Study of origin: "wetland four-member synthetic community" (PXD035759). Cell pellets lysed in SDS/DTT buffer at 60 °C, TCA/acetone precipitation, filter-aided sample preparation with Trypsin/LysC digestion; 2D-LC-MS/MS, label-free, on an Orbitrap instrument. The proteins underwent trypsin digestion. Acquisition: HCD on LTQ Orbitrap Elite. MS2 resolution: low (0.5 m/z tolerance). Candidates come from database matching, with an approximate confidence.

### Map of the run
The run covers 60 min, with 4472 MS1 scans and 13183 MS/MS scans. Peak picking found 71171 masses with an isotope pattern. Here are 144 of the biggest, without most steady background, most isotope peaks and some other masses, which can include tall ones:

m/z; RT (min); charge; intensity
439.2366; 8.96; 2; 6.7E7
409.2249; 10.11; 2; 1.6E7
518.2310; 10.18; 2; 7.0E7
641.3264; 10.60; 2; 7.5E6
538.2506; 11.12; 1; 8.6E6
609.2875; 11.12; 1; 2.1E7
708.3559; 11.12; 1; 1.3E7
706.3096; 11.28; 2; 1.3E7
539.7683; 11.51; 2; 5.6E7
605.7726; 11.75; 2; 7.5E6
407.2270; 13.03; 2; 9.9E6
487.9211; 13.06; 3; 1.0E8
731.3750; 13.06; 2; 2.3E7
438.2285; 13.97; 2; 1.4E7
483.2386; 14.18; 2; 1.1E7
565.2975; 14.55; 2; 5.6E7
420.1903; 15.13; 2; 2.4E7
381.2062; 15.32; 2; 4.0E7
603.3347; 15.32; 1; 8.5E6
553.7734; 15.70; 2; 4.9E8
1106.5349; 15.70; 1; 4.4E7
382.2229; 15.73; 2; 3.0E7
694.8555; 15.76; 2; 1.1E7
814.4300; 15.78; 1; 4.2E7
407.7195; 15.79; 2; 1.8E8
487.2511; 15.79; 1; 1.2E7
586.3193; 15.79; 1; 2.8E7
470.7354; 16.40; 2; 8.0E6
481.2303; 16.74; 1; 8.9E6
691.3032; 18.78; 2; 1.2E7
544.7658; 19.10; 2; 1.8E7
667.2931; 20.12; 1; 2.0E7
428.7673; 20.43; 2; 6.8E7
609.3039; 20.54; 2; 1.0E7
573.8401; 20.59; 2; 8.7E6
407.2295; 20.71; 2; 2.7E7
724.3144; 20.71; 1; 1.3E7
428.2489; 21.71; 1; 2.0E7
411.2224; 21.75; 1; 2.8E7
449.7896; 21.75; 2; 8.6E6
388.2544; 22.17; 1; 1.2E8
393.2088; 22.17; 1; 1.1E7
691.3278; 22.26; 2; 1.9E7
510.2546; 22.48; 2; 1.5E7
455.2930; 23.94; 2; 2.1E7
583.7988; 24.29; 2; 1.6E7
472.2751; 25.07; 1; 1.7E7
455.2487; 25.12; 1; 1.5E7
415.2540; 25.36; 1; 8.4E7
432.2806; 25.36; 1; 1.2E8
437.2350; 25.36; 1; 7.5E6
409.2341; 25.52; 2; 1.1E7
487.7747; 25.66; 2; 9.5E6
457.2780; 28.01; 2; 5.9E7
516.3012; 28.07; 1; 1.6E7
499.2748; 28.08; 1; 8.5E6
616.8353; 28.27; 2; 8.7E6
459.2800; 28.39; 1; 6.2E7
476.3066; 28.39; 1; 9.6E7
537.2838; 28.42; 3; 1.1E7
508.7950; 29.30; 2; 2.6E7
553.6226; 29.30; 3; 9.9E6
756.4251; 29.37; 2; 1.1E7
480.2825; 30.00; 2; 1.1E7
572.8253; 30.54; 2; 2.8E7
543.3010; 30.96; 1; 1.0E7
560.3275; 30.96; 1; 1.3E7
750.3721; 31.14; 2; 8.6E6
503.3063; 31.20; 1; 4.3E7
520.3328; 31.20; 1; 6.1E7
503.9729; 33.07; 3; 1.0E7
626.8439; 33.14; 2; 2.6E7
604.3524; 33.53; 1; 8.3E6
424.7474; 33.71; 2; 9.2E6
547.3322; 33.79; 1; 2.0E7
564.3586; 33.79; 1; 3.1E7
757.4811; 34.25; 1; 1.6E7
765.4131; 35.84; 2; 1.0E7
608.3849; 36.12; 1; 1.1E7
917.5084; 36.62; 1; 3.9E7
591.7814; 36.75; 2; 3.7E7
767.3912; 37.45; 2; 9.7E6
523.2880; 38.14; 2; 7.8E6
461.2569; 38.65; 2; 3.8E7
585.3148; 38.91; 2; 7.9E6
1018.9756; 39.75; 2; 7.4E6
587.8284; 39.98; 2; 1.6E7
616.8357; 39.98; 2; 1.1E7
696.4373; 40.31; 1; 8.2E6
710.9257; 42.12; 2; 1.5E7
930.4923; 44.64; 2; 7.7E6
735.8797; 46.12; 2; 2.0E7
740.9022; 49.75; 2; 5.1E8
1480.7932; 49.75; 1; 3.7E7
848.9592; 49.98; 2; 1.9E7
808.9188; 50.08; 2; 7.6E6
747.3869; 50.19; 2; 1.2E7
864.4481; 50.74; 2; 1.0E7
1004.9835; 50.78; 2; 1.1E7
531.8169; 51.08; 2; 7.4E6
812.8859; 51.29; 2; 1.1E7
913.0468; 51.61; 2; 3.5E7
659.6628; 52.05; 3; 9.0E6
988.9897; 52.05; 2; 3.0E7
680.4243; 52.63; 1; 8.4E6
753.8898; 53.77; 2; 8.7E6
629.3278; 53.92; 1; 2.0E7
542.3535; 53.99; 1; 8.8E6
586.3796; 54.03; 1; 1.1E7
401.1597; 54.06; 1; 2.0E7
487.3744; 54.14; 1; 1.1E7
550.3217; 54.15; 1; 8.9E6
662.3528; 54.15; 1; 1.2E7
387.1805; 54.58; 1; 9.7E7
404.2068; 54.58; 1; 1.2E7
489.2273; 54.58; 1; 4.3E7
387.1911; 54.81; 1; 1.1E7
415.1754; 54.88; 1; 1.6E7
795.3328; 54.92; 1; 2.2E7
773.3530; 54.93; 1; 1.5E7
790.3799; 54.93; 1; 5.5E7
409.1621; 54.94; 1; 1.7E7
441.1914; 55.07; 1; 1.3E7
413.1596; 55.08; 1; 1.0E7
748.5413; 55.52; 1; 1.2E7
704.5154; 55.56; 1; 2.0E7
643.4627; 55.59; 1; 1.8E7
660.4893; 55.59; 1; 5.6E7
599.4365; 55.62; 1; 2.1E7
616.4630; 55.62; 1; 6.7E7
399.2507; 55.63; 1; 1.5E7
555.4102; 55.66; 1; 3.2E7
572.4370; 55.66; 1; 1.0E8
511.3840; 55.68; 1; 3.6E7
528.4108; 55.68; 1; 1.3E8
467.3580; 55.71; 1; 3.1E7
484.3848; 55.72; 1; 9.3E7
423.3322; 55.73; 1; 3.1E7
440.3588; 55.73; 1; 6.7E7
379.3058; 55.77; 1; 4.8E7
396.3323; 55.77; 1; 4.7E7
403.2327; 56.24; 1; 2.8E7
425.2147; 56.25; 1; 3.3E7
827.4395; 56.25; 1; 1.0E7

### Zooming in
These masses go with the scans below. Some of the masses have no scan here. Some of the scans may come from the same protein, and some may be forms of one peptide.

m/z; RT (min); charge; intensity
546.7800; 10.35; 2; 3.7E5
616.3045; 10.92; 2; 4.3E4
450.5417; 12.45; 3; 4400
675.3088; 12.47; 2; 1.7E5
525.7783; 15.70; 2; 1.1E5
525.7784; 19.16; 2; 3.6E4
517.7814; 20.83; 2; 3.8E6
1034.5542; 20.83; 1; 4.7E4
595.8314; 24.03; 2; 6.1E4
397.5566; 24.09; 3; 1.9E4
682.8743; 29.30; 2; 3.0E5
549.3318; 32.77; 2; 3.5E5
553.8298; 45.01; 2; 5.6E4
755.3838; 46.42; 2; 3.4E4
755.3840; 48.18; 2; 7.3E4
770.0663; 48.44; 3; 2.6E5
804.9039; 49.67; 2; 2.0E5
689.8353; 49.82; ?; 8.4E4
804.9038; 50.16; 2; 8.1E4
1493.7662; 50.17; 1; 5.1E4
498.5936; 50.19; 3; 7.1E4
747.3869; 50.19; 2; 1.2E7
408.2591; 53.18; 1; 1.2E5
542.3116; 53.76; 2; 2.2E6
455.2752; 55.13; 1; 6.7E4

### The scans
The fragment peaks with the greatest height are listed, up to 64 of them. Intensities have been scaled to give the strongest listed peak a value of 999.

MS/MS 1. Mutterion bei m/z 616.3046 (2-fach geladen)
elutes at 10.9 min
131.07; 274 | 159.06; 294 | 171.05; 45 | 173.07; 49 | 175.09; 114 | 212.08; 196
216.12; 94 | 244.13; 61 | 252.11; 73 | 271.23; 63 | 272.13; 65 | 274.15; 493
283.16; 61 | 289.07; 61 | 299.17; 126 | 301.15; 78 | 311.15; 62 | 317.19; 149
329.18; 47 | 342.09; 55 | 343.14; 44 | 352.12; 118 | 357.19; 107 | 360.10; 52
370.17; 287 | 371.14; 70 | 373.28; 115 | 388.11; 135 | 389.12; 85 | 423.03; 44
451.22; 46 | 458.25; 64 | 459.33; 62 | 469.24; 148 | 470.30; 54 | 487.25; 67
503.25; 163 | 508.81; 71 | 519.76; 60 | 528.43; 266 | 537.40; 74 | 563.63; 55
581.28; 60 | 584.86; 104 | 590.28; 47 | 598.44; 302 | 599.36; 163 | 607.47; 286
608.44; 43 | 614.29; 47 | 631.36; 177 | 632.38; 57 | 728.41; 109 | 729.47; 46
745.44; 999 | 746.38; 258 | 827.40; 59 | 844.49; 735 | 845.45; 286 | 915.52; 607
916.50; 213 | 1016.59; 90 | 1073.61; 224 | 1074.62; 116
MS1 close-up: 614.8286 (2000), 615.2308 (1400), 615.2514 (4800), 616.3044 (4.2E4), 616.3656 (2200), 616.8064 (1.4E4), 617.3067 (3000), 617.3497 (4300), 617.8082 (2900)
Proposed sequence: SAGTAVNQNDVR
Posterior probability: 99%
Competing matches: none
Source protein: cellulase (Ccel_1655, B8I2L3)
Annotated peaks: 131.07 a2 | 159.06 b2 | 175.09 y1 | 216.12 b3 | 274.15 y2 | 299.17 b4-H2O | 317.19 b4 | 370.17 b5-H2O | 373.28 y6(2+) | 388.11 b5 | 458.25 y8(2+) | 469.24 b6-H2O | 487.25 b6 | 503.25 y4 | 508.81 y9(2+) | 528.43 y10-H2O(2+) | 537.40 y10(2+) | 607.47 precursor-H2O(2+) | 614.29 y5-NH3 | 631.36 y5 | 632.38 y5 iso1 | 728.41 y6-NH3 | 745.44 y6 | 746.38 y6 iso1 | 827.40 y7-NH3 | 844.49 y7 | 845.45 y7 iso1 | 915.52 y8 | 916.50 y8 iso1 | 1016.59 y9 | 1073.61 y10 | 1074.62 y10 iso1

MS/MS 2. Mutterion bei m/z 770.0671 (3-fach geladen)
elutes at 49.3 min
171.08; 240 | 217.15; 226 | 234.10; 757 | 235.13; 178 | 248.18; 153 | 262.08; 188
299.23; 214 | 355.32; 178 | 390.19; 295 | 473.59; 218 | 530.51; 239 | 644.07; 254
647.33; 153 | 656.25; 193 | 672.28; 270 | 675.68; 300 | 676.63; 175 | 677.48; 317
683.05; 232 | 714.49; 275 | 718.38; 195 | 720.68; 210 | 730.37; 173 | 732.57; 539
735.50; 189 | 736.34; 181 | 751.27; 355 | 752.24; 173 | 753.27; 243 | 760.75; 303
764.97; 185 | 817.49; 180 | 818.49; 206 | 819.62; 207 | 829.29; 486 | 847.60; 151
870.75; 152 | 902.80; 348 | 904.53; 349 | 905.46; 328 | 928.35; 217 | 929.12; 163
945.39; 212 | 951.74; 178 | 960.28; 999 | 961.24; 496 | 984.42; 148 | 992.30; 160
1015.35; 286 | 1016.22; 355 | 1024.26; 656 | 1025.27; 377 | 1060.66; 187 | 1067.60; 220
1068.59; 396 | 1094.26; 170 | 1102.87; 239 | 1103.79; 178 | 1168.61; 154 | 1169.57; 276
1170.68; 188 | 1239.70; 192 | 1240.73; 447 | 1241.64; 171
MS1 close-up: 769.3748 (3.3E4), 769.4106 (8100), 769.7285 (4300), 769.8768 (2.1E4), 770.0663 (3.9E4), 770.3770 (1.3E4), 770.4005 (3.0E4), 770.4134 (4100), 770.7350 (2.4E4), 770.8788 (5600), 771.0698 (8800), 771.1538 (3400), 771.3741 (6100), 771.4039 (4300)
Proposed sequence: NFQDM[+15.9949]GVTLLIDKGAINDVTK
Posterior probability: 99%
Competing matches: none
Source protein: Extracellular solute-binding protein family 1 (Ccel_2997, B8I8V9)
Annotated peaks: 234.10 a2 | 248.18 y2 | 262.08 b2 | 390.19 b3 | 644.07 y12(2+) | 672.28 y6-NH3 | 751.27 y14(2+) | 817.49 y8 | 829.29 y16(2+) | 902.80 y17(2+) | 945.39 y9 | 960.28 y18(2+) | 1024.26 y19(2+) | 1060.66 y10

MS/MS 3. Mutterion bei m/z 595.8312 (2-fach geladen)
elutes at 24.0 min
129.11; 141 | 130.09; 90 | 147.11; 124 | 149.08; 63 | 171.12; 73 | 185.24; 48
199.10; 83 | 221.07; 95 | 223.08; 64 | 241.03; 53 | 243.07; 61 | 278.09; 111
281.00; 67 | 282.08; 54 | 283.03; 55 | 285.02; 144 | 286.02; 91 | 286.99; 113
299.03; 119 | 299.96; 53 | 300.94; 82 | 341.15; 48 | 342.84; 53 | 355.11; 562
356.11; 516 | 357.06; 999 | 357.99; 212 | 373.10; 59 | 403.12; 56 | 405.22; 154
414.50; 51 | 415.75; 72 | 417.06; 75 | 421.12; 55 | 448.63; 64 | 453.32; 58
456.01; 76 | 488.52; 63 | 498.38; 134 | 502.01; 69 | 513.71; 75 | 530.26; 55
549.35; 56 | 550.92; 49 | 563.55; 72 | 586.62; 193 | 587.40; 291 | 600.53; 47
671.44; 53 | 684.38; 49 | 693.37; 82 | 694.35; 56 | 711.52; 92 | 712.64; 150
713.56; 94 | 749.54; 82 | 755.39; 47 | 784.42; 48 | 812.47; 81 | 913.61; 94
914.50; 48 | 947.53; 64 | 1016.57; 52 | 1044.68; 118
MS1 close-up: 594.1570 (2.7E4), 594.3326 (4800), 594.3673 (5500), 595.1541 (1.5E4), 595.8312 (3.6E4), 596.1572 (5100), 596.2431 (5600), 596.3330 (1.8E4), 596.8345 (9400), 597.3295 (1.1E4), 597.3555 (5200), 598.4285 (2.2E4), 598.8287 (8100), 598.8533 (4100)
Proposed sequence: RIIDSVAGTMK
Posterior probability: 99%
Competing matches: none
Source protein: cellulase (Ccel_1655, B8I2L3)
Annotated peaks: 129.11 a1 or y1-H2O | 147.11 y1 | 278.09 y2 | 498.38 b4 | 684.38 b6 | 693.37 y7 | 755.39 b7 | 812.47 b8 | 913.61 b9 | 914.50 b9 iso1 | 1044.68 b10

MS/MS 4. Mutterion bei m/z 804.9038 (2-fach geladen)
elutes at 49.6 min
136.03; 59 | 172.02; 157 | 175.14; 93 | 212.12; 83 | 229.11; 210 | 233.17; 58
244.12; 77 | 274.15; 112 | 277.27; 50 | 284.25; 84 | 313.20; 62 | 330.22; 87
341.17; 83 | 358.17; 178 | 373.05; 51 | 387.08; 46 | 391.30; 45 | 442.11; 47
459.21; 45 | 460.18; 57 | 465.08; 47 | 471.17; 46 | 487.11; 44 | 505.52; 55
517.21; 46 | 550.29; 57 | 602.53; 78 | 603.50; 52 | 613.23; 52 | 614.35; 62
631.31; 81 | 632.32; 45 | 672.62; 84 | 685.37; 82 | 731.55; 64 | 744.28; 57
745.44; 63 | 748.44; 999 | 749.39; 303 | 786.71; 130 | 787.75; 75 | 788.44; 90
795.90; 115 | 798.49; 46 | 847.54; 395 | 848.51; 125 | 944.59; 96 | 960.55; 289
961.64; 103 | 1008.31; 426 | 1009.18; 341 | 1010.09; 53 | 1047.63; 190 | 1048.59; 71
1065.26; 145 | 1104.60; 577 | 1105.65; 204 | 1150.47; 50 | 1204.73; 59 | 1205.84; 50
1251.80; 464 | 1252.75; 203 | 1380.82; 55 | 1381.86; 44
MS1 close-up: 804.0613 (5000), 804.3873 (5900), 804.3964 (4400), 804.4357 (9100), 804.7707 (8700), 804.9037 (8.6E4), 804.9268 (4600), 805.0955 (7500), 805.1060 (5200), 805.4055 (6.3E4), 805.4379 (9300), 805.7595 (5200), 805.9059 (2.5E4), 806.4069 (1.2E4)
Proposed sequence: NGGQ[+0.9840]FGSLVPTFEVR
Posterior probability: 98%
Competing matches: none
Source protein: cellulase (Ccel_1655, B8I2L3)
Annotated peaks: 172.02 b2 | 175.14 y1 | 212.12 b3-NH3 | 229.11 b3 | 274.15 y2 | 330.22 a4 | 341.17 b4-NH3 | 358.17 b4 | 487.11 b5-H2O | 550.29 y4 | 631.31 b7-H2O | 744.28 b8-H2O | 745.44 b8-NH3 | 748.44 y6 | 749.39 y6 iso1 | 795.90 precursor-H2O(2+) | 847.54 y7 | 848.51 y7 iso1 | 960.55 y8 | 961.64 y8 iso1 | 1047.63 y9 | 1048.59 y9 iso1 | 1104.60 y10 | 1105.65 y10 iso1 | 1251.80 y11 | 1252.75 y11 iso1 | 1380.82 y12 | 1381.86 y12 iso1

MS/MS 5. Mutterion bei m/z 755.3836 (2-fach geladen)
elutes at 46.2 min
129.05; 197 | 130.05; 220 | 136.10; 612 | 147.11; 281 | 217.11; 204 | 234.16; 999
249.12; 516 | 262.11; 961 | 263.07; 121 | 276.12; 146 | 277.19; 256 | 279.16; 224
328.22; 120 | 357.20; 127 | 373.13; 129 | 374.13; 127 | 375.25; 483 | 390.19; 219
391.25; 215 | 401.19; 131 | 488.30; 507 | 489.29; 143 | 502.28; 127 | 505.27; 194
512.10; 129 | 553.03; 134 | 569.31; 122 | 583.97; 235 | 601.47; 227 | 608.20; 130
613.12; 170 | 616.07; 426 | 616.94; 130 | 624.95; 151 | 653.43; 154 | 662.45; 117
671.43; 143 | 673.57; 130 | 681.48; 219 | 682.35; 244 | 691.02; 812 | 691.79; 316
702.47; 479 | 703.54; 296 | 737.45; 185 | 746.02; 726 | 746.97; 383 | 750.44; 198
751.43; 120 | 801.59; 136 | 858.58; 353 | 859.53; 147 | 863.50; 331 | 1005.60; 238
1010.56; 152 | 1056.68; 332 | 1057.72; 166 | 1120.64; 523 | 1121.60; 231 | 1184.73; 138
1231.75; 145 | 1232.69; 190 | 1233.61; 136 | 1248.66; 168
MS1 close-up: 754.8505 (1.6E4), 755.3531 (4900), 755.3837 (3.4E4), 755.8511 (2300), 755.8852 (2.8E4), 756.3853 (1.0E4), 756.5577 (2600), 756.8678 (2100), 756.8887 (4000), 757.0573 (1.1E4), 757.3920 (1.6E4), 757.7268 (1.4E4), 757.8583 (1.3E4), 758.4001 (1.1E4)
Compared with scan 2, this peptide measures about 798.43 Da lighter. Shared peaks include that scan's b3. Shifted by that mass, divided by the ion's charge: scan 2's y9 to 147.11 (y1 here), y19(2+) to 624.95 (y11(2+) here).
Proposed sequence: NFQDM[+15.9949]GVTLLIDK
Posterior probability: 99%
Competing matches: none
Source protein: Extracellular solute-binding protein family 1 (Ccel_2997, B8I8V9)
Annotated peaks: 129.05 y1-H2O | 147.11 y1 | 234.16 a2 | 262.11 b2 or y2 | 357.20 y3-H2O | 373.13 b3-NH3 | 375.25 y3 | 390.19 b3 | 401.19 y7(2+) | 488.30 y4 | 489.29 y4 iso1 | 505.27 b4 | 601.47 y5 | 624.95 y11(2+) | 702.47 y6 | 746.02 precursor-H2O(2+) | 801.59 y7 | 858.58 y8 | 859.53 y8 iso1 | 1005.60 y9 | 1120.64 y10 | 1121.60 y10 iso1 | 1248.66 y11 or b11

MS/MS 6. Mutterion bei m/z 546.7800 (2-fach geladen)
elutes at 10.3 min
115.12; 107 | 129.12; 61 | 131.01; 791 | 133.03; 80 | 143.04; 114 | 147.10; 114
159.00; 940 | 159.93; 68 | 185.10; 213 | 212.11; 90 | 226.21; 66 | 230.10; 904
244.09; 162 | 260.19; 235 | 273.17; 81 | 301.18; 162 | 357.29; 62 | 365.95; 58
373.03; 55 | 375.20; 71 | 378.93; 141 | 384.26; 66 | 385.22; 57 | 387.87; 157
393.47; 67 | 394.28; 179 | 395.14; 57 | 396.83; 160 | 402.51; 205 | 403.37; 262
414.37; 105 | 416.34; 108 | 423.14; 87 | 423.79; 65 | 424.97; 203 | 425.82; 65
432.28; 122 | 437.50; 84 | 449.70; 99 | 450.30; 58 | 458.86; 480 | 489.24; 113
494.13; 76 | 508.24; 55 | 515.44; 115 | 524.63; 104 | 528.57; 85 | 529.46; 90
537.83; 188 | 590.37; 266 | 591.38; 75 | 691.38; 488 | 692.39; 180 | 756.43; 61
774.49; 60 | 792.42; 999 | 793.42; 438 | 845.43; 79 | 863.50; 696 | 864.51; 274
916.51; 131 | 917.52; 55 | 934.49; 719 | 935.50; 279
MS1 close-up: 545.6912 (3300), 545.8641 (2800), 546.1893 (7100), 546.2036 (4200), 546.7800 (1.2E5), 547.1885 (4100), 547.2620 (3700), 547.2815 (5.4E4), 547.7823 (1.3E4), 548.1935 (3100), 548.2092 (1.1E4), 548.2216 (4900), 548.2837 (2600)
Proposed sequence: SAAATTTNDIK
Posterior probability: 99%
Competing matches: none
Source protein: cellulase (Ccel_1655, B8I2L3)
Annotated peaks: 129.12 y1-H2O | 131.01 a2 | 147.10 y1 | 159.00 b2 | 212.11 b3-H2O | 230.10 b3 | 260.19 y2 | 273.17 a4 | 301.18 b4 | 357.29 y3-H2O | 375.20 y3 | 384.26 b5-H2O | 396.83 y7(2+) | 432.28 y8(2+) | 458.86 y9-H2O(2+) | 489.24 y4 | 537.83 precursor-H2O(2+) | 590.37 y5 | 591.38 y5 iso1 | 691.38 y6 | 692.39 y6 iso1 | 774.49 y7-H2O | 792.42 y7 | 793.42 y7 iso1 | 845.43 y8-H2O | 863.50 y8 | 864.51 y8 iso1 | 916.51 y9-H2O | 934.49 y9 | 935.50 y9 iso1

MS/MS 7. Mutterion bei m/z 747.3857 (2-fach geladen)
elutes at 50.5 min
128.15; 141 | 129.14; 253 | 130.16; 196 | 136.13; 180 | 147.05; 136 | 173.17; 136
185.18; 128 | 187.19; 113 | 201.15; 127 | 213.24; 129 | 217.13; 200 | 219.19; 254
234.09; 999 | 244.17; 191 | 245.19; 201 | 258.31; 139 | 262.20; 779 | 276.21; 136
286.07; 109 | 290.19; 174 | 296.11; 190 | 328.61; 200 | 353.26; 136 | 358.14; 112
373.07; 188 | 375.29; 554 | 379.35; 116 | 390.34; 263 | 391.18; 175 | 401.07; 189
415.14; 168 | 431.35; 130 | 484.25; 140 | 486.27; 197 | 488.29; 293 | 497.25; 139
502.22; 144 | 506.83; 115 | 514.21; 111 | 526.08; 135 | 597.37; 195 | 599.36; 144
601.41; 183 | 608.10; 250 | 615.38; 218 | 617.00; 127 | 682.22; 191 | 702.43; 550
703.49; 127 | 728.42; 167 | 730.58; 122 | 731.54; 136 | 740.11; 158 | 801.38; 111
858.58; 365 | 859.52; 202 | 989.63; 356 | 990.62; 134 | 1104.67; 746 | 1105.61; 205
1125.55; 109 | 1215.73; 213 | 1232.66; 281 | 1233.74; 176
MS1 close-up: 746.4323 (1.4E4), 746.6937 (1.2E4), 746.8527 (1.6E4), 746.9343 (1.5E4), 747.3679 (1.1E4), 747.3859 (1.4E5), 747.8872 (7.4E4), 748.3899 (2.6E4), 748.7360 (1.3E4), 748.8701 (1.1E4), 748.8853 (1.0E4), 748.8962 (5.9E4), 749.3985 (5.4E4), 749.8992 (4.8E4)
Against scan 5, this peptide measures about 16.00 Da lighter. The peaks in common include scan 5's b3, y1, y3, y5, y6 and y8. Moved by the same mass, divided by the ion's charge: scan 5's y9 to 989.63, y10 to 1104.67, y11(2+) to 617.00.
Proposed sequence: NFQDMGVTLLIDK
Posterior probability: 99%
Competing matches: none
Source protein: Extracellular solute-binding protein family 1 (Ccel_2997, B8I8V9)
Annotated peaks: 129.14 y1-H2O | 147.05 y1 | 234.09 a2 | 244.17 b2-H2O or y2-H2O | 245.19 b2-NH3 or y2-NH3 | 262.20 y2 or b2 | 375.29 y3 | 390.34 b3 | 488.29 y4 or b4-NH3 | 601.41 y5 | 617.00 y11(2+) | 702.43 y6 | 703.49 y6 iso1 | 858.58 y8 | 859.52 y8 iso1 | 989.63 y9 | 990.62 y9 iso1 | 1104.67 y10 | 1105.61 y10 iso1 | 1215.73 b11-NH3 or y11-NH3 | 1232.66 y11 or b11

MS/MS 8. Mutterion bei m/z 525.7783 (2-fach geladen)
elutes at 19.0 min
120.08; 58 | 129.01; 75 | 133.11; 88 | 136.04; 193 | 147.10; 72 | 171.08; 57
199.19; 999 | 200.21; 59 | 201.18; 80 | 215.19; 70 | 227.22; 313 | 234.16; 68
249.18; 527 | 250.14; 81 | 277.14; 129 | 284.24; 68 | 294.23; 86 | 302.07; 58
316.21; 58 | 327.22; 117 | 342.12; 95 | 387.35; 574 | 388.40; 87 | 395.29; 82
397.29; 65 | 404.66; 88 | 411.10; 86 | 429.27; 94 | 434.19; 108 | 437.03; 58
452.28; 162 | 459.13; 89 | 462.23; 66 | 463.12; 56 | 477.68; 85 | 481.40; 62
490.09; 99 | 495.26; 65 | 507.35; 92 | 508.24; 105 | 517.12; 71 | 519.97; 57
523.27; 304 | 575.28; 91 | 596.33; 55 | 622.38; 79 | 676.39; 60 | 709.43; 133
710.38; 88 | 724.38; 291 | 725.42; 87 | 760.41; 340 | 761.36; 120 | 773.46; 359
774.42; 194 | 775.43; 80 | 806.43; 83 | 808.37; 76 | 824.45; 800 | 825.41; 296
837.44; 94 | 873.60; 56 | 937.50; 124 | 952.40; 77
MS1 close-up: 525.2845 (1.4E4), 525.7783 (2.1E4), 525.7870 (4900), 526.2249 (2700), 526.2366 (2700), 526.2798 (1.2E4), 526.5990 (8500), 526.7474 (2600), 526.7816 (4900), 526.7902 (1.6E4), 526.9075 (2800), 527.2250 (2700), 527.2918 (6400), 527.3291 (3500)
Proposed sequence: IIDSVAGTM[+15.9949]K
Posterior probability: 99%
Competing matches: none
Source protein: cellulase (Ccel_1655, B8I2L3)
Annotated peaks: 147.10 y1 | 199.19 a2 | 227.22 b2 | 277.14 y2-NH3 | 294.23 y2 | 342.12 b3 | 395.29 y3 | 429.27 b4 | 434.19 y4-H2O | 452.28 y4 | 523.27 y5 | 622.38 y6 | 709.43 y7 | 806.43 y8-H2O | 824.45 y8 | 825.41 y8 iso1 | 937.50 y9

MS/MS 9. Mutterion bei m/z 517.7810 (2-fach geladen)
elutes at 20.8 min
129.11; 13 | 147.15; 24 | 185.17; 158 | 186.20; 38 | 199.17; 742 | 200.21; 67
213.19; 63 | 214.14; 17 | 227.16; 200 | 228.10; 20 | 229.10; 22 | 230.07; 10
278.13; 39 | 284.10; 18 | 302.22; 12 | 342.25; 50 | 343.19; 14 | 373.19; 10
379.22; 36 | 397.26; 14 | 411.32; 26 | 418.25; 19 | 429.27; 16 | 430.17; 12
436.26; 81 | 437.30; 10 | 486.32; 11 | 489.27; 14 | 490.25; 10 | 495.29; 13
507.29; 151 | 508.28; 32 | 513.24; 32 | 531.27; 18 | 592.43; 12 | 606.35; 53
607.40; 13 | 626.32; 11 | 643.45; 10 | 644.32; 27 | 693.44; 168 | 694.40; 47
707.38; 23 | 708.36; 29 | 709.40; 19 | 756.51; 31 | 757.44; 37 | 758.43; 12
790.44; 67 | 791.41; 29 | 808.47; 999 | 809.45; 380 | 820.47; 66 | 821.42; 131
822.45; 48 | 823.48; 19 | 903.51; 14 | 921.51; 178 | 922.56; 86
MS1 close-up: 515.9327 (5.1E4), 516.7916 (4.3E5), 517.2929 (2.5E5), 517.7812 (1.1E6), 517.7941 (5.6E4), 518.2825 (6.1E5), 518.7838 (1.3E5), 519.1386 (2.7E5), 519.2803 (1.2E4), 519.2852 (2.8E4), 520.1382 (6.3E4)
Relative to scan 8, this peptide measures about 15.99 Da lighter. The peaks in common include that scan's b2, b3 and y1. Moved by the same mass: scan 8's y2 to 278.13, y3 to 379.22, y4 to 436.26, y5 to 507.29, y6 to 606.35.
Proposed sequence: IIDSVAGTMK
Posterior probability: 99%
Competing matches: none
Source protein: cellulase (Ccel_1655, B8I2L3)
Annotated peaks: 147.15 y1 | 199.17 a2 | 227.16 b2 | 278.13 y2 | 342.25 b3 | 379.22 y3 | 411.32 b4-H2O | 436.26 y4 | 437.30 y4 iso1 | 507.29 y5 | 508.28 y5 iso1 | 606.35 y6 | 607.40 y6 iso1 | 693.44 y7 | 694.40 y7 iso1 | 757.44 b8 | 758.43 b8 iso1 | 790.44 y8-H2O | 808.47 y8 | 809.45 y8 iso1 | 921.51 y9 | 922.56 y9 iso1

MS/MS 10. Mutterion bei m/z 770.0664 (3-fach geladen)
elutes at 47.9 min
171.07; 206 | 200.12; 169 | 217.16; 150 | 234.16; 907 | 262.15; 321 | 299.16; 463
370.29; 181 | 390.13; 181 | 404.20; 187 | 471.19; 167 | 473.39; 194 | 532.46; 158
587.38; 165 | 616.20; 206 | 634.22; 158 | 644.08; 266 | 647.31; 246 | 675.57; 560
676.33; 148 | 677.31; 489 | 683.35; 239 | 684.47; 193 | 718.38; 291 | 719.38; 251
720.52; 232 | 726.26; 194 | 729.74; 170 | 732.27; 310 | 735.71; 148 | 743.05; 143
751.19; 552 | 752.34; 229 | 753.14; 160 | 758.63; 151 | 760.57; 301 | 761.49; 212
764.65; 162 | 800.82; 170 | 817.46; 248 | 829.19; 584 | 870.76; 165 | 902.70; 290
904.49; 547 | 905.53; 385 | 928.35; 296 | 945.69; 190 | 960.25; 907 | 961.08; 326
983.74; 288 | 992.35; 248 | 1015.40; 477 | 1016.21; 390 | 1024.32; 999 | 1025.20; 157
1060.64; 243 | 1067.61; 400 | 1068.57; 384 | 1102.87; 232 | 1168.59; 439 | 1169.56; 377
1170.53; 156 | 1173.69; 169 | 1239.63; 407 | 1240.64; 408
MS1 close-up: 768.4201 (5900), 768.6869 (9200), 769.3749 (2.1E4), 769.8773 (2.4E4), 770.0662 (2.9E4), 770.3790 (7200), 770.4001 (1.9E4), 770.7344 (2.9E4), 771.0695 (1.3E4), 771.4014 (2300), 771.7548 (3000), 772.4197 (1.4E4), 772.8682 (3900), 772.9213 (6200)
The same precursor as scan 2. Recurring here: scan 2's y9, y10, y12(2+), y14(2+), y16(2+), y17(2+), y18(2+) and y19(2+).
Proposed sequence: NFQDM[+15.9949]GVTLLIDKGAINDVTK
Posterior probability: 99%
Competing matches: none
Source protein: Extracellular solute-binding protein family 1 (Ccel_2997, B8I8V9)
Annotated peaks: 234.16 a2 | 262.15 b2 | 390.13 b3 | 473.39 y9(2+) | 587.38 y11(2+) | 634.22 b5-H2O | 644.08 y12(2+) | 683.35 y19(3+) | 732.27 y20(3+) | 751.19 y14(2+) | 760.57 y7 | 800.82 y15(2+) | 817.46 y8 | 829.19 y16(2+) | 902.70 y17(2+) | 945.69 y9 | 960.25 y18(2+) | 1024.32 y19(2+) | 1060.64 y10 | 1173.69 y11

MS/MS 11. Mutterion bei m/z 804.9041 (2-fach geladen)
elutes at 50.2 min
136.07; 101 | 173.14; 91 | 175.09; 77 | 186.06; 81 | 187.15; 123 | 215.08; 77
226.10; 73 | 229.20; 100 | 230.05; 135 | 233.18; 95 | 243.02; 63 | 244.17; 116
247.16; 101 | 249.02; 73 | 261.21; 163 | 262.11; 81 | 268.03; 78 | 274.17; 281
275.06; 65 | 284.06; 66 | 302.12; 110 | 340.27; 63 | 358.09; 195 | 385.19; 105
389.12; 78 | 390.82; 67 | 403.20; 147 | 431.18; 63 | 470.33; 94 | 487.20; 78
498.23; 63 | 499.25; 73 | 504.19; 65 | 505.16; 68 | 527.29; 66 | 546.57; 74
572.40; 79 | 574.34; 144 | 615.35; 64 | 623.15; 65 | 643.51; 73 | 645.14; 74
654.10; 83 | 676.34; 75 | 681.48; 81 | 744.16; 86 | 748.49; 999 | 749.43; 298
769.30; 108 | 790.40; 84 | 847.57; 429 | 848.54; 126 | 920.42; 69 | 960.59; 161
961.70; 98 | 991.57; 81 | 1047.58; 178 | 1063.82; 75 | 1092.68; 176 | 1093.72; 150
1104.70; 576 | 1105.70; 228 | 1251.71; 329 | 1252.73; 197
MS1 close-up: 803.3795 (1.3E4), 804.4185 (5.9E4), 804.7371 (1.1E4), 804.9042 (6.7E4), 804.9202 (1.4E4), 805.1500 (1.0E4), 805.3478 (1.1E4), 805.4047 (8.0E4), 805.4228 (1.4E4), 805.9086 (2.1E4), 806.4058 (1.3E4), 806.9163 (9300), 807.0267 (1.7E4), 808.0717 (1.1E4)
The same precursor as scan 4. A modification may sit on another residue here, which would move the fragments between the two sites. Shared peaks include that scan's y1, y2, y6, y7, y8, y9, y10 and y11.
Proposed sequence: N[+0.9840]GGQFGSLVPTFEVR
Posterior probability: 98%
Competing matches: none
Source protein: cellulase (Ccel_1655, B8I2L3)
Annotated peaks: 173.14 b2 | 175.09 y1 | 230.05 b3 | 274.17 y2 | 340.27 b4-H2O | 358.09 b4 | 385.19 y3-H2O | 403.20 y3 | 487.20 b5-H2O | 505.16 b5 | 681.48 y12-H2O(2+) | 748.49 y6 | 749.43 y6 iso1 | 847.57 y7 | 848.54 y7 iso1 | 960.59 y8 | 961.70 y8 iso1 | 1047.58 y9 | 1104.70 y10 | 1105.70 y10 iso1 | 1251.71 y11 | 1252.73 y11 iso1

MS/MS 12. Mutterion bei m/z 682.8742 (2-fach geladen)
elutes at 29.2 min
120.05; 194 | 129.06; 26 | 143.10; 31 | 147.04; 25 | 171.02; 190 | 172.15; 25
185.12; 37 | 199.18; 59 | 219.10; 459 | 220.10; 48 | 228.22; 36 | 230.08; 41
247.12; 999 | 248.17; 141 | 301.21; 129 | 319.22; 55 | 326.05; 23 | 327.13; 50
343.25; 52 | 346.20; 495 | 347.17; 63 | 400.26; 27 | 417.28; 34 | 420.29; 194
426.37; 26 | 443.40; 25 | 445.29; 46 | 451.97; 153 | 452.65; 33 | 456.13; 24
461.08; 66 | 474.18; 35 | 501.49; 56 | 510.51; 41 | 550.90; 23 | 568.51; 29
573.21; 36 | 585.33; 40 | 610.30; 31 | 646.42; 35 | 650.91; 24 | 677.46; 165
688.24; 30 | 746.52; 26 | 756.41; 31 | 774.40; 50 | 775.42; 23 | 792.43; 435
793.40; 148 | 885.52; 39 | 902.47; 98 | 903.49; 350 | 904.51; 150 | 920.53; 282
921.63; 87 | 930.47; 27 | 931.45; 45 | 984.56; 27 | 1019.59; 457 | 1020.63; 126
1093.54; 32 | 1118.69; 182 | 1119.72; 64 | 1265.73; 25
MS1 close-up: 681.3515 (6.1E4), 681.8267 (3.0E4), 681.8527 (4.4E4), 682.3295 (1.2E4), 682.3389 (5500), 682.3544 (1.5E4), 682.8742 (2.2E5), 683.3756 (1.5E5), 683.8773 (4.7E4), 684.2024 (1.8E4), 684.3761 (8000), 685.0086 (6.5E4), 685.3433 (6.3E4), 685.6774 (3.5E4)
Proposed sequence: VFVVQN[+0.9840]GSITATK
Posterior probability: 99%
Competing matches: none
Source protein: cellulase (Ccel_1655, B8I2L3)
Annotated peaks: 120.05 immonium F | 129.06 y1-H2O | 147.04 y1 | 219.10 a2 | 247.12 b2 | 248.17 y2 | 301.21 y3-H2O | 319.22 y3 | 346.20 b3 | 417.28 a4 | 420.29 y4 | 445.29 b4 | 451.97 y9-H2O(2+) | 510.51 y10(2+) | 677.46 y7 | 774.40 y8-H2O | 792.43 y8 | 793.40 y8 iso1 | 902.47 y9-H2O | 903.49 y9-NH3 | 904.51 y9-NH3 iso1 | 920.53 y9 | 921.63 y9 iso1 | 1019.59 y10 | 1020.63 y10 iso1 | 1118.69 y11 | 1119.72 y11 iso1 | 1265.73 y12

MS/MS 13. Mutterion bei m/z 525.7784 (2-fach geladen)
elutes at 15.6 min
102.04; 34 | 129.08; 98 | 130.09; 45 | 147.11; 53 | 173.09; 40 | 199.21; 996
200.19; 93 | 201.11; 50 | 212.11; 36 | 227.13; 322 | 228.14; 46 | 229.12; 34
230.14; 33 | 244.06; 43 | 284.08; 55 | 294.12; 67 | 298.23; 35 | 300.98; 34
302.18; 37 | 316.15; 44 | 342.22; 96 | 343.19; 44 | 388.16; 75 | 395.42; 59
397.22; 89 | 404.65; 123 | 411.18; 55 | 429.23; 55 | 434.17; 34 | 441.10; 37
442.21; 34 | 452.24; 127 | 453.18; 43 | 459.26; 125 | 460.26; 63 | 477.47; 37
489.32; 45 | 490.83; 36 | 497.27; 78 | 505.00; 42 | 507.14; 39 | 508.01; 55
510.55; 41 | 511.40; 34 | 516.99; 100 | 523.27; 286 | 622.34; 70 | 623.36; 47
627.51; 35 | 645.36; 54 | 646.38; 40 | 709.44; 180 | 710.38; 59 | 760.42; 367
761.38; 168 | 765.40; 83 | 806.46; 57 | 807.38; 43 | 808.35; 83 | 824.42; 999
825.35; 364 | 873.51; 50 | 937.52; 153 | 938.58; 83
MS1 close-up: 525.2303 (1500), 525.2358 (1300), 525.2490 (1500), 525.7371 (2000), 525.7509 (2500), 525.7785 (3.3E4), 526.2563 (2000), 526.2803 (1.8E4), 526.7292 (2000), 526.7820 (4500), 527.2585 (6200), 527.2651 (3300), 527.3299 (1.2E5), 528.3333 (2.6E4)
The same precursor as scan 8, but 3 min earlier. Shared peaks include scan 8's y1, y2, y4, y5, y6, y7, y8 and y9.
Proposed sequence: IIDSVAGTM[+15.9949]K
Posterior probability: 99%
Competing matches: none
Source protein: cellulase (Ccel_1655, B8I2L3)
Annotated peaks: 129.08 y1-H2O | 147.11 y1 | 199.21 a2 | 227.13 b2 | 294.12 y2 | 342.22 b3 | 411.18 b4-H2O | 429.23 b4 | 434.17 y4-H2O | 452.24 y4 | 453.18 y4 iso1 | 516.99 precursor-H2O(2+) | 523.27 y5 | 622.34 y6 | 709.44 y7 | 710.38 y7 iso1 | 806.46 y8-H2O | 824.42 y8 | 825.35 y8 iso1 | 937.52 y9 | 938.58 y9 iso1

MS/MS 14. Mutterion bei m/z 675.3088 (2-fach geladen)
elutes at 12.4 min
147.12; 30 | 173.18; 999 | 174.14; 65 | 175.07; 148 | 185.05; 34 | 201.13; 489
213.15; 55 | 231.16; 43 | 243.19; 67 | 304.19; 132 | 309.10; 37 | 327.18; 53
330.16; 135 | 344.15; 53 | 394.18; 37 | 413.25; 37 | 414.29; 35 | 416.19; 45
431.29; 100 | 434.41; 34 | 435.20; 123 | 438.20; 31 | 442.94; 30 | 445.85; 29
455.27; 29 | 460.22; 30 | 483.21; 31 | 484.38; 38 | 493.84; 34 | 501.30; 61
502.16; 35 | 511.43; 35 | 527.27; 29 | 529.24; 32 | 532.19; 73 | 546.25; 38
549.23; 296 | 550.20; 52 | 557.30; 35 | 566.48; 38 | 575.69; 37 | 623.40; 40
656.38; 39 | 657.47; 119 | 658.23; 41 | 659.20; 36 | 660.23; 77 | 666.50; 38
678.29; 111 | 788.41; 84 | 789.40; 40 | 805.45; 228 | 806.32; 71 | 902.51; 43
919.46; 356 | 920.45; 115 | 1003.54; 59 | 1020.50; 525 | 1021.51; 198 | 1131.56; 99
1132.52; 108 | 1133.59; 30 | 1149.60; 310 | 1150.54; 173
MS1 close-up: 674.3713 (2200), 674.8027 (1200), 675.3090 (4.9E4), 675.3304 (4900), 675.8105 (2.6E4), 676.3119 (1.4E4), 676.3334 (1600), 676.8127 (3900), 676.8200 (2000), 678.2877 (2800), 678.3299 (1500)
Proposed sequence: SLETNQQNMER
Posterior probability: 99%
Competing matches: none
Source protein: Uncharacterized protein (Ccel_3327, B8I160)
Annotated peaks: 173.18 a2 | 175.07 y1 | 201.13 b2 | 304.19 y2 | 330.16 b3 | 413.25 b4-H2O | 431.29 b4 | 435.20 y3 | 460.22 y7(2+) | 527.27 b5-H2O | 532.19 y4-NH3 | 549.23 y4 | 550.20 y4 iso1 | 656.38 b6-NH3 | 660.23 y5-NH3 | 666.50 precursor-H2O(2+) | 788.41 y6-NH3 | 789.40 y6-NH3 iso1 | 805.45 y6 | 806.32 y6 iso1 | 919.46 y7 | 920.45 y7 iso1 | 1003.54 y8-NH3 | 1020.50 y8 | 1021.51 y8 iso1 | 1131.56 y9-H2O | 1132.52 y9-NH3 | 1133.59 y9-NH3 iso1 | 1149.60 y9 | 1150.54 y9 iso1

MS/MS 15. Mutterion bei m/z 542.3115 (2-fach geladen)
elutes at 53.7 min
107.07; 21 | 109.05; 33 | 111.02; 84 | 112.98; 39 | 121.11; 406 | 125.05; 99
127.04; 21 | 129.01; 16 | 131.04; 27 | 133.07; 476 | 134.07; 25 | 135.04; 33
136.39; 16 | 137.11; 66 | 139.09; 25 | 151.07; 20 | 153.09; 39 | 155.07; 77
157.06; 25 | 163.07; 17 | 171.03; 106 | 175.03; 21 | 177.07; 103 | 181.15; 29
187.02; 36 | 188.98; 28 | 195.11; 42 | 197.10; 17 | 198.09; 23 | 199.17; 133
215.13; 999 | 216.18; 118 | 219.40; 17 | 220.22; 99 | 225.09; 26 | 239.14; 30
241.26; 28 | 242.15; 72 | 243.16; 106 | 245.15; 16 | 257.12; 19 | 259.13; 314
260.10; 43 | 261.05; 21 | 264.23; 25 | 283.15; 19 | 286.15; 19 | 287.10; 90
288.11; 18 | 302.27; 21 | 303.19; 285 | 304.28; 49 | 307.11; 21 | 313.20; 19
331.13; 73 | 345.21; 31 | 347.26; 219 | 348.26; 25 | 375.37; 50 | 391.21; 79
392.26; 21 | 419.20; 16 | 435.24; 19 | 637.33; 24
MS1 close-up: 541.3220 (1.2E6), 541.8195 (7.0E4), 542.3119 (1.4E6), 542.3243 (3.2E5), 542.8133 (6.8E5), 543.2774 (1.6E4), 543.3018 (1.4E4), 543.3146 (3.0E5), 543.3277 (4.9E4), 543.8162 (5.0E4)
Proposed sequence: not identified

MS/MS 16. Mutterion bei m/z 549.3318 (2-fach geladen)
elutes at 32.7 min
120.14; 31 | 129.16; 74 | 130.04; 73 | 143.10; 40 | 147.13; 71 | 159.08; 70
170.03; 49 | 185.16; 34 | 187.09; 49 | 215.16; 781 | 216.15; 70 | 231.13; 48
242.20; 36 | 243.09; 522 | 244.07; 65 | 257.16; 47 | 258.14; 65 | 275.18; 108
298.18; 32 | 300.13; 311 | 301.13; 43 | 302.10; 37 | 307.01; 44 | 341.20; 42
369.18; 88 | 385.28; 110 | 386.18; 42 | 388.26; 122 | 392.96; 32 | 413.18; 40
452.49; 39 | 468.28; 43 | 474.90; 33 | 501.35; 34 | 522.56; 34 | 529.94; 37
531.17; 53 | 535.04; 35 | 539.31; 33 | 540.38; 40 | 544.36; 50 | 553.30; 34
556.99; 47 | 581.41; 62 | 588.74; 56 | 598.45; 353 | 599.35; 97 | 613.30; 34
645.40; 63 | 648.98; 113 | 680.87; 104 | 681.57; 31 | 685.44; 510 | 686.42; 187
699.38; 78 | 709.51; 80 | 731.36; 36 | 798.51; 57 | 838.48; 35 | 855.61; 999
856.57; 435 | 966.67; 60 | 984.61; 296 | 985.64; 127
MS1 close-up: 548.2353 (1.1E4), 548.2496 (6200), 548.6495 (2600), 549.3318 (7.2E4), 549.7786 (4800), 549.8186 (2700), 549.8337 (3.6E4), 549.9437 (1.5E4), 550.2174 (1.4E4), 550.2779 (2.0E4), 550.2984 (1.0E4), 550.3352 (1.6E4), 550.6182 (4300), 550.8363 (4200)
Proposed sequence: IEGISPLLQK
Posterior probability: 99%
Competing matches: none
Source protein: Extracellular solute-binding protein family 1 (Ccel_0998, B8I9A0)
Annotated peaks: 129.16 y1-H2O | 147.13 y1 | 215.16 a2 | 243.09 b2 | 257.16 y2-H2O | 258.14 y2-NH3 | 275.18 y2 | 300.13 b3 | 385.28 a4 | 388.26 y3 | 413.18 b4 | 501.35 y4 | 540.38 precursor-H2O(2+) | 581.41 y5-NH3 | 598.45 y5 | 599.35 y5 iso1 | 685.44 y6 | 686.42 y6 iso1 | 798.51 y7 | 838.48 y8-NH3 | 855.61 y8 | 856.57 y8 iso1 | 966.67 y9-H2O | 984.61 y9 | 985.64 y9 iso1

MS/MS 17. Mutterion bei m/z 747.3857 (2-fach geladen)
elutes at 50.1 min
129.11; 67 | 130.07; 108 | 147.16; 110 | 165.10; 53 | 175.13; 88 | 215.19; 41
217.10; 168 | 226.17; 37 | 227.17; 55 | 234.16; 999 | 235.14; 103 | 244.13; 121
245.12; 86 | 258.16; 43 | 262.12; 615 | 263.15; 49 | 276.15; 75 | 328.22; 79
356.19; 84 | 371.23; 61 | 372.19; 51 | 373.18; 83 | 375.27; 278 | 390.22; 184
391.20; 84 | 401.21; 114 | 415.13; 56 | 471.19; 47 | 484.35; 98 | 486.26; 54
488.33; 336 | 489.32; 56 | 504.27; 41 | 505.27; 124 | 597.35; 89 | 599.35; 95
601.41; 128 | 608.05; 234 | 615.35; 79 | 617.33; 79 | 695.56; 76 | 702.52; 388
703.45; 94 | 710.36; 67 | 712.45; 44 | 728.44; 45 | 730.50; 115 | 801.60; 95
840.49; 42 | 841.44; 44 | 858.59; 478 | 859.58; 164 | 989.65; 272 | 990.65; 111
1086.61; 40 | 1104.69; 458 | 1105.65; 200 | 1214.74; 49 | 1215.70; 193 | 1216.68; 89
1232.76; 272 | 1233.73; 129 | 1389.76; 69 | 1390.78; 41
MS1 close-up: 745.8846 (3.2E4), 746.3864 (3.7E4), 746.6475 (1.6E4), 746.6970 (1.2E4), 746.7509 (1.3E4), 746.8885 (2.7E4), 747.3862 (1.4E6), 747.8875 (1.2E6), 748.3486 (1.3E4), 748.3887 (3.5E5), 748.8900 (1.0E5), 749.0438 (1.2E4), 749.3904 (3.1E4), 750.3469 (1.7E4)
Same precursor as scan 7 and at about the same time. The peaks in common include scan 7's b3, y1, y3, y5, y6, y8, y9 and y10.
Proposed sequence: NFQDMGVTLLIDK
Posterior probability: 99%
Competing matches: none
Source protein: Extracellular solute-binding protein family 1 (Ccel_2997, B8I8V9)
Annotated peaks: 129.11 y1-H2O | 130.07 y1-NH3 | 147.16 y1 | 234.16 a2 | 244.13 b2-H2O | 262.12 b2 or y2 | 373.18 b3-NH3 | 375.27 y3 | 390.22 b3 | 401.21 y7(2+) | 488.33 y4 | 489.32 y4 iso1 | 505.27 b4 | 601.41 y5 | 608.05 y11-H2O(2+) | 702.52 y6 | 703.45 y6 iso1 | 801.60 y7 | 840.49 y8-H2O | 858.59 y8 | 859.58 y8 iso1 | 989.65 y9 | 990.65 y9 iso1 | 1086.61 y10-H2O | 1104.69 y10 | 1105.65 y10 iso1 | 1215.70 b11-NH3 or y11-NH3 | 1232.76 y11 | 1233.73 y11 iso1

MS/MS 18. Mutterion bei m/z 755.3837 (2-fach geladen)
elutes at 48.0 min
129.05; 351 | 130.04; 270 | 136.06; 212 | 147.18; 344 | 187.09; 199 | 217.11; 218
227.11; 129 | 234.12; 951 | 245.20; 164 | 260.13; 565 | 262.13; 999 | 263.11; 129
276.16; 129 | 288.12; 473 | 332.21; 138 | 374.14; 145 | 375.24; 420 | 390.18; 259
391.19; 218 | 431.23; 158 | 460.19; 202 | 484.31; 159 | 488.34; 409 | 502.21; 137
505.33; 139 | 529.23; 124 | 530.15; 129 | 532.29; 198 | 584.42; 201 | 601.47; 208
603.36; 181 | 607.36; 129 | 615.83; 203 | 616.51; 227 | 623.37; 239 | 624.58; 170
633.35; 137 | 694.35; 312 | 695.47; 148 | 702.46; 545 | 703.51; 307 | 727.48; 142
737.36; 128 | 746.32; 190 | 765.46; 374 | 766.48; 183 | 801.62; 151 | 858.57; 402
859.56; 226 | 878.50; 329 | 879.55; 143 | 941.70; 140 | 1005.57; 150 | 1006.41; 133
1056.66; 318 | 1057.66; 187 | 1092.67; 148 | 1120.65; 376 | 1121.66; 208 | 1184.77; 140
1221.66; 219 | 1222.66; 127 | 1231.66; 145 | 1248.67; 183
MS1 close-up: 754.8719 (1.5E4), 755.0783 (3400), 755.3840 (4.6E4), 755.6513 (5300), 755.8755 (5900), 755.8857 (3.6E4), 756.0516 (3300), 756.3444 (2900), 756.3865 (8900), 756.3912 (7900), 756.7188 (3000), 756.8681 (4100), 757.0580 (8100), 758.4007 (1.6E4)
Same precursor as scan 5, but 2 min later. Shared peaks include scan 5's y3, y4, y5, y6, y7, y8, y9 and y10.
Proposed sequence: NFQDM[+15.9949]GVTLLIDK
Posterior probability: 99%
Competing matches: none
Source protein: Extracellular solute-binding protein family 1 (Ccel_2997, B8I8V9)
Annotated peaks: 129.05 y1-H2O | 147.18 y1 | 234.12 a2 | 245.20 b2-NH3 or y2-NH3 | 262.13 y2 or b2 | 375.24 y3 | 390.18 b3 | 488.34 y4 | 505.33 b4 | 584.42 y5-NH3 | 601.47 y5 | 702.46 y6 | 703.51 y6 iso1 | 746.32 precursor-H2O(2+) | 801.62 y7 | 858.57 y8 | 859.56 y8 iso1 | 1005.57 y9 | 1120.65 y10 | 1121.66 y10 iso1 | 1231.66 b11-NH3 or y11-NH3 | 1248.67 y11 or b11

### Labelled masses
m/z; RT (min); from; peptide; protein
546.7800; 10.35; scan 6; SAAATTTNDIK; cellulase (B8I2L3)
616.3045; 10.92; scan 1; SAGTAVNQNDVR; cellulase (B8I2L3)
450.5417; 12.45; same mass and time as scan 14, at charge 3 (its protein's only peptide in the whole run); SLETNQQNMER; Uncharacterized protein (B8I160) (rests on one peptide)
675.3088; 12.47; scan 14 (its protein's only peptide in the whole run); SLETNQQNMER; Uncharacterized protein (B8I160) (rests on one peptide)
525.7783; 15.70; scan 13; IIDSVAGTM[+15.9949]K; cellulase (B8I2L3)
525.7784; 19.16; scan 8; IIDSVAGTM[+15.9949]K; cellulase (B8I2L3)
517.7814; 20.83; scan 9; IIDSVAGTMK; cellulase (B8I2L3)
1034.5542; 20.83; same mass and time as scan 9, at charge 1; IIDSVAGTMK; cellulase (B8I2L3)
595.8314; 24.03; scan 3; RIIDSVAGTMK; cellulase (B8I2L3)
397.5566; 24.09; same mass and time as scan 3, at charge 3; RIIDSVAGTMK; cellulase (B8I2L3)
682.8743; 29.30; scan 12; VFVVQN[+0.9840]GSITATK; cellulase (B8I2L3)
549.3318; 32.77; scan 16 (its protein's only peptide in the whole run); IEGISPLLQK; Extracellular solute-binding protein family 1 (B8I9A0) (rests on one peptide)
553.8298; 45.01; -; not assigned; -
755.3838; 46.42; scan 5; NFQDM[+15.9949]GVTLLIDK; Extracellular solute-binding protein family 1 (B8I8V9)
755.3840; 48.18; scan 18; NFQDM[+15.9949]GVTLLIDK; Extracellular solute-binding protein family 1 (B8I8V9)
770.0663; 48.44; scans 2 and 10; NFQDM[+15.9949]GVTLLIDKGAINDVTK; Extracellular solute-binding protein family 1 (B8I8V9)
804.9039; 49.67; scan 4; NGGQ[+0.9840]FGSLVPTFEVR; cellulase (B8I2L3)
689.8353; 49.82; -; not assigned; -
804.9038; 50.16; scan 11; N[+0.9840]GGQFGSLVPTFEVR; cellulase (B8I2L3)
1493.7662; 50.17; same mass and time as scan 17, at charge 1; NFQDMGVTLLIDK; Extracellular solute-binding protein family 1 (B8I8V9)
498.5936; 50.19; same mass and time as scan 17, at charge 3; NFQDMGVTLLIDK; Extracellular solute-binding protein family 1 (B8I8V9)
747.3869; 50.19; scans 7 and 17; NFQDMGVTLLIDK; Extracellular solute-binding protein family 1 (B8I8V9)
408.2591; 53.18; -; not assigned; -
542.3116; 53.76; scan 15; likely an ethoxylated polymer, in a series 44.026 Da apart in neutral mass; -
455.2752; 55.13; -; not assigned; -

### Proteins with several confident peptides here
- Scans 1, 3, 4, 6, 8, 9, 11, 12 and 13: 6 peptides of cellulase (Ccel_1655, B8I2L3). These scans cover residues 40-50, 169-181, 222-233, 258-268 and 387-401 of its 435 residues.
- Scans 2, 5, 7, 10, 17 and 18: 2 peptides of Extracellular solute-binding protein family 1 (Ccel_2997, B8I8V9). These scans cover residues 378-398 of its 462 residues.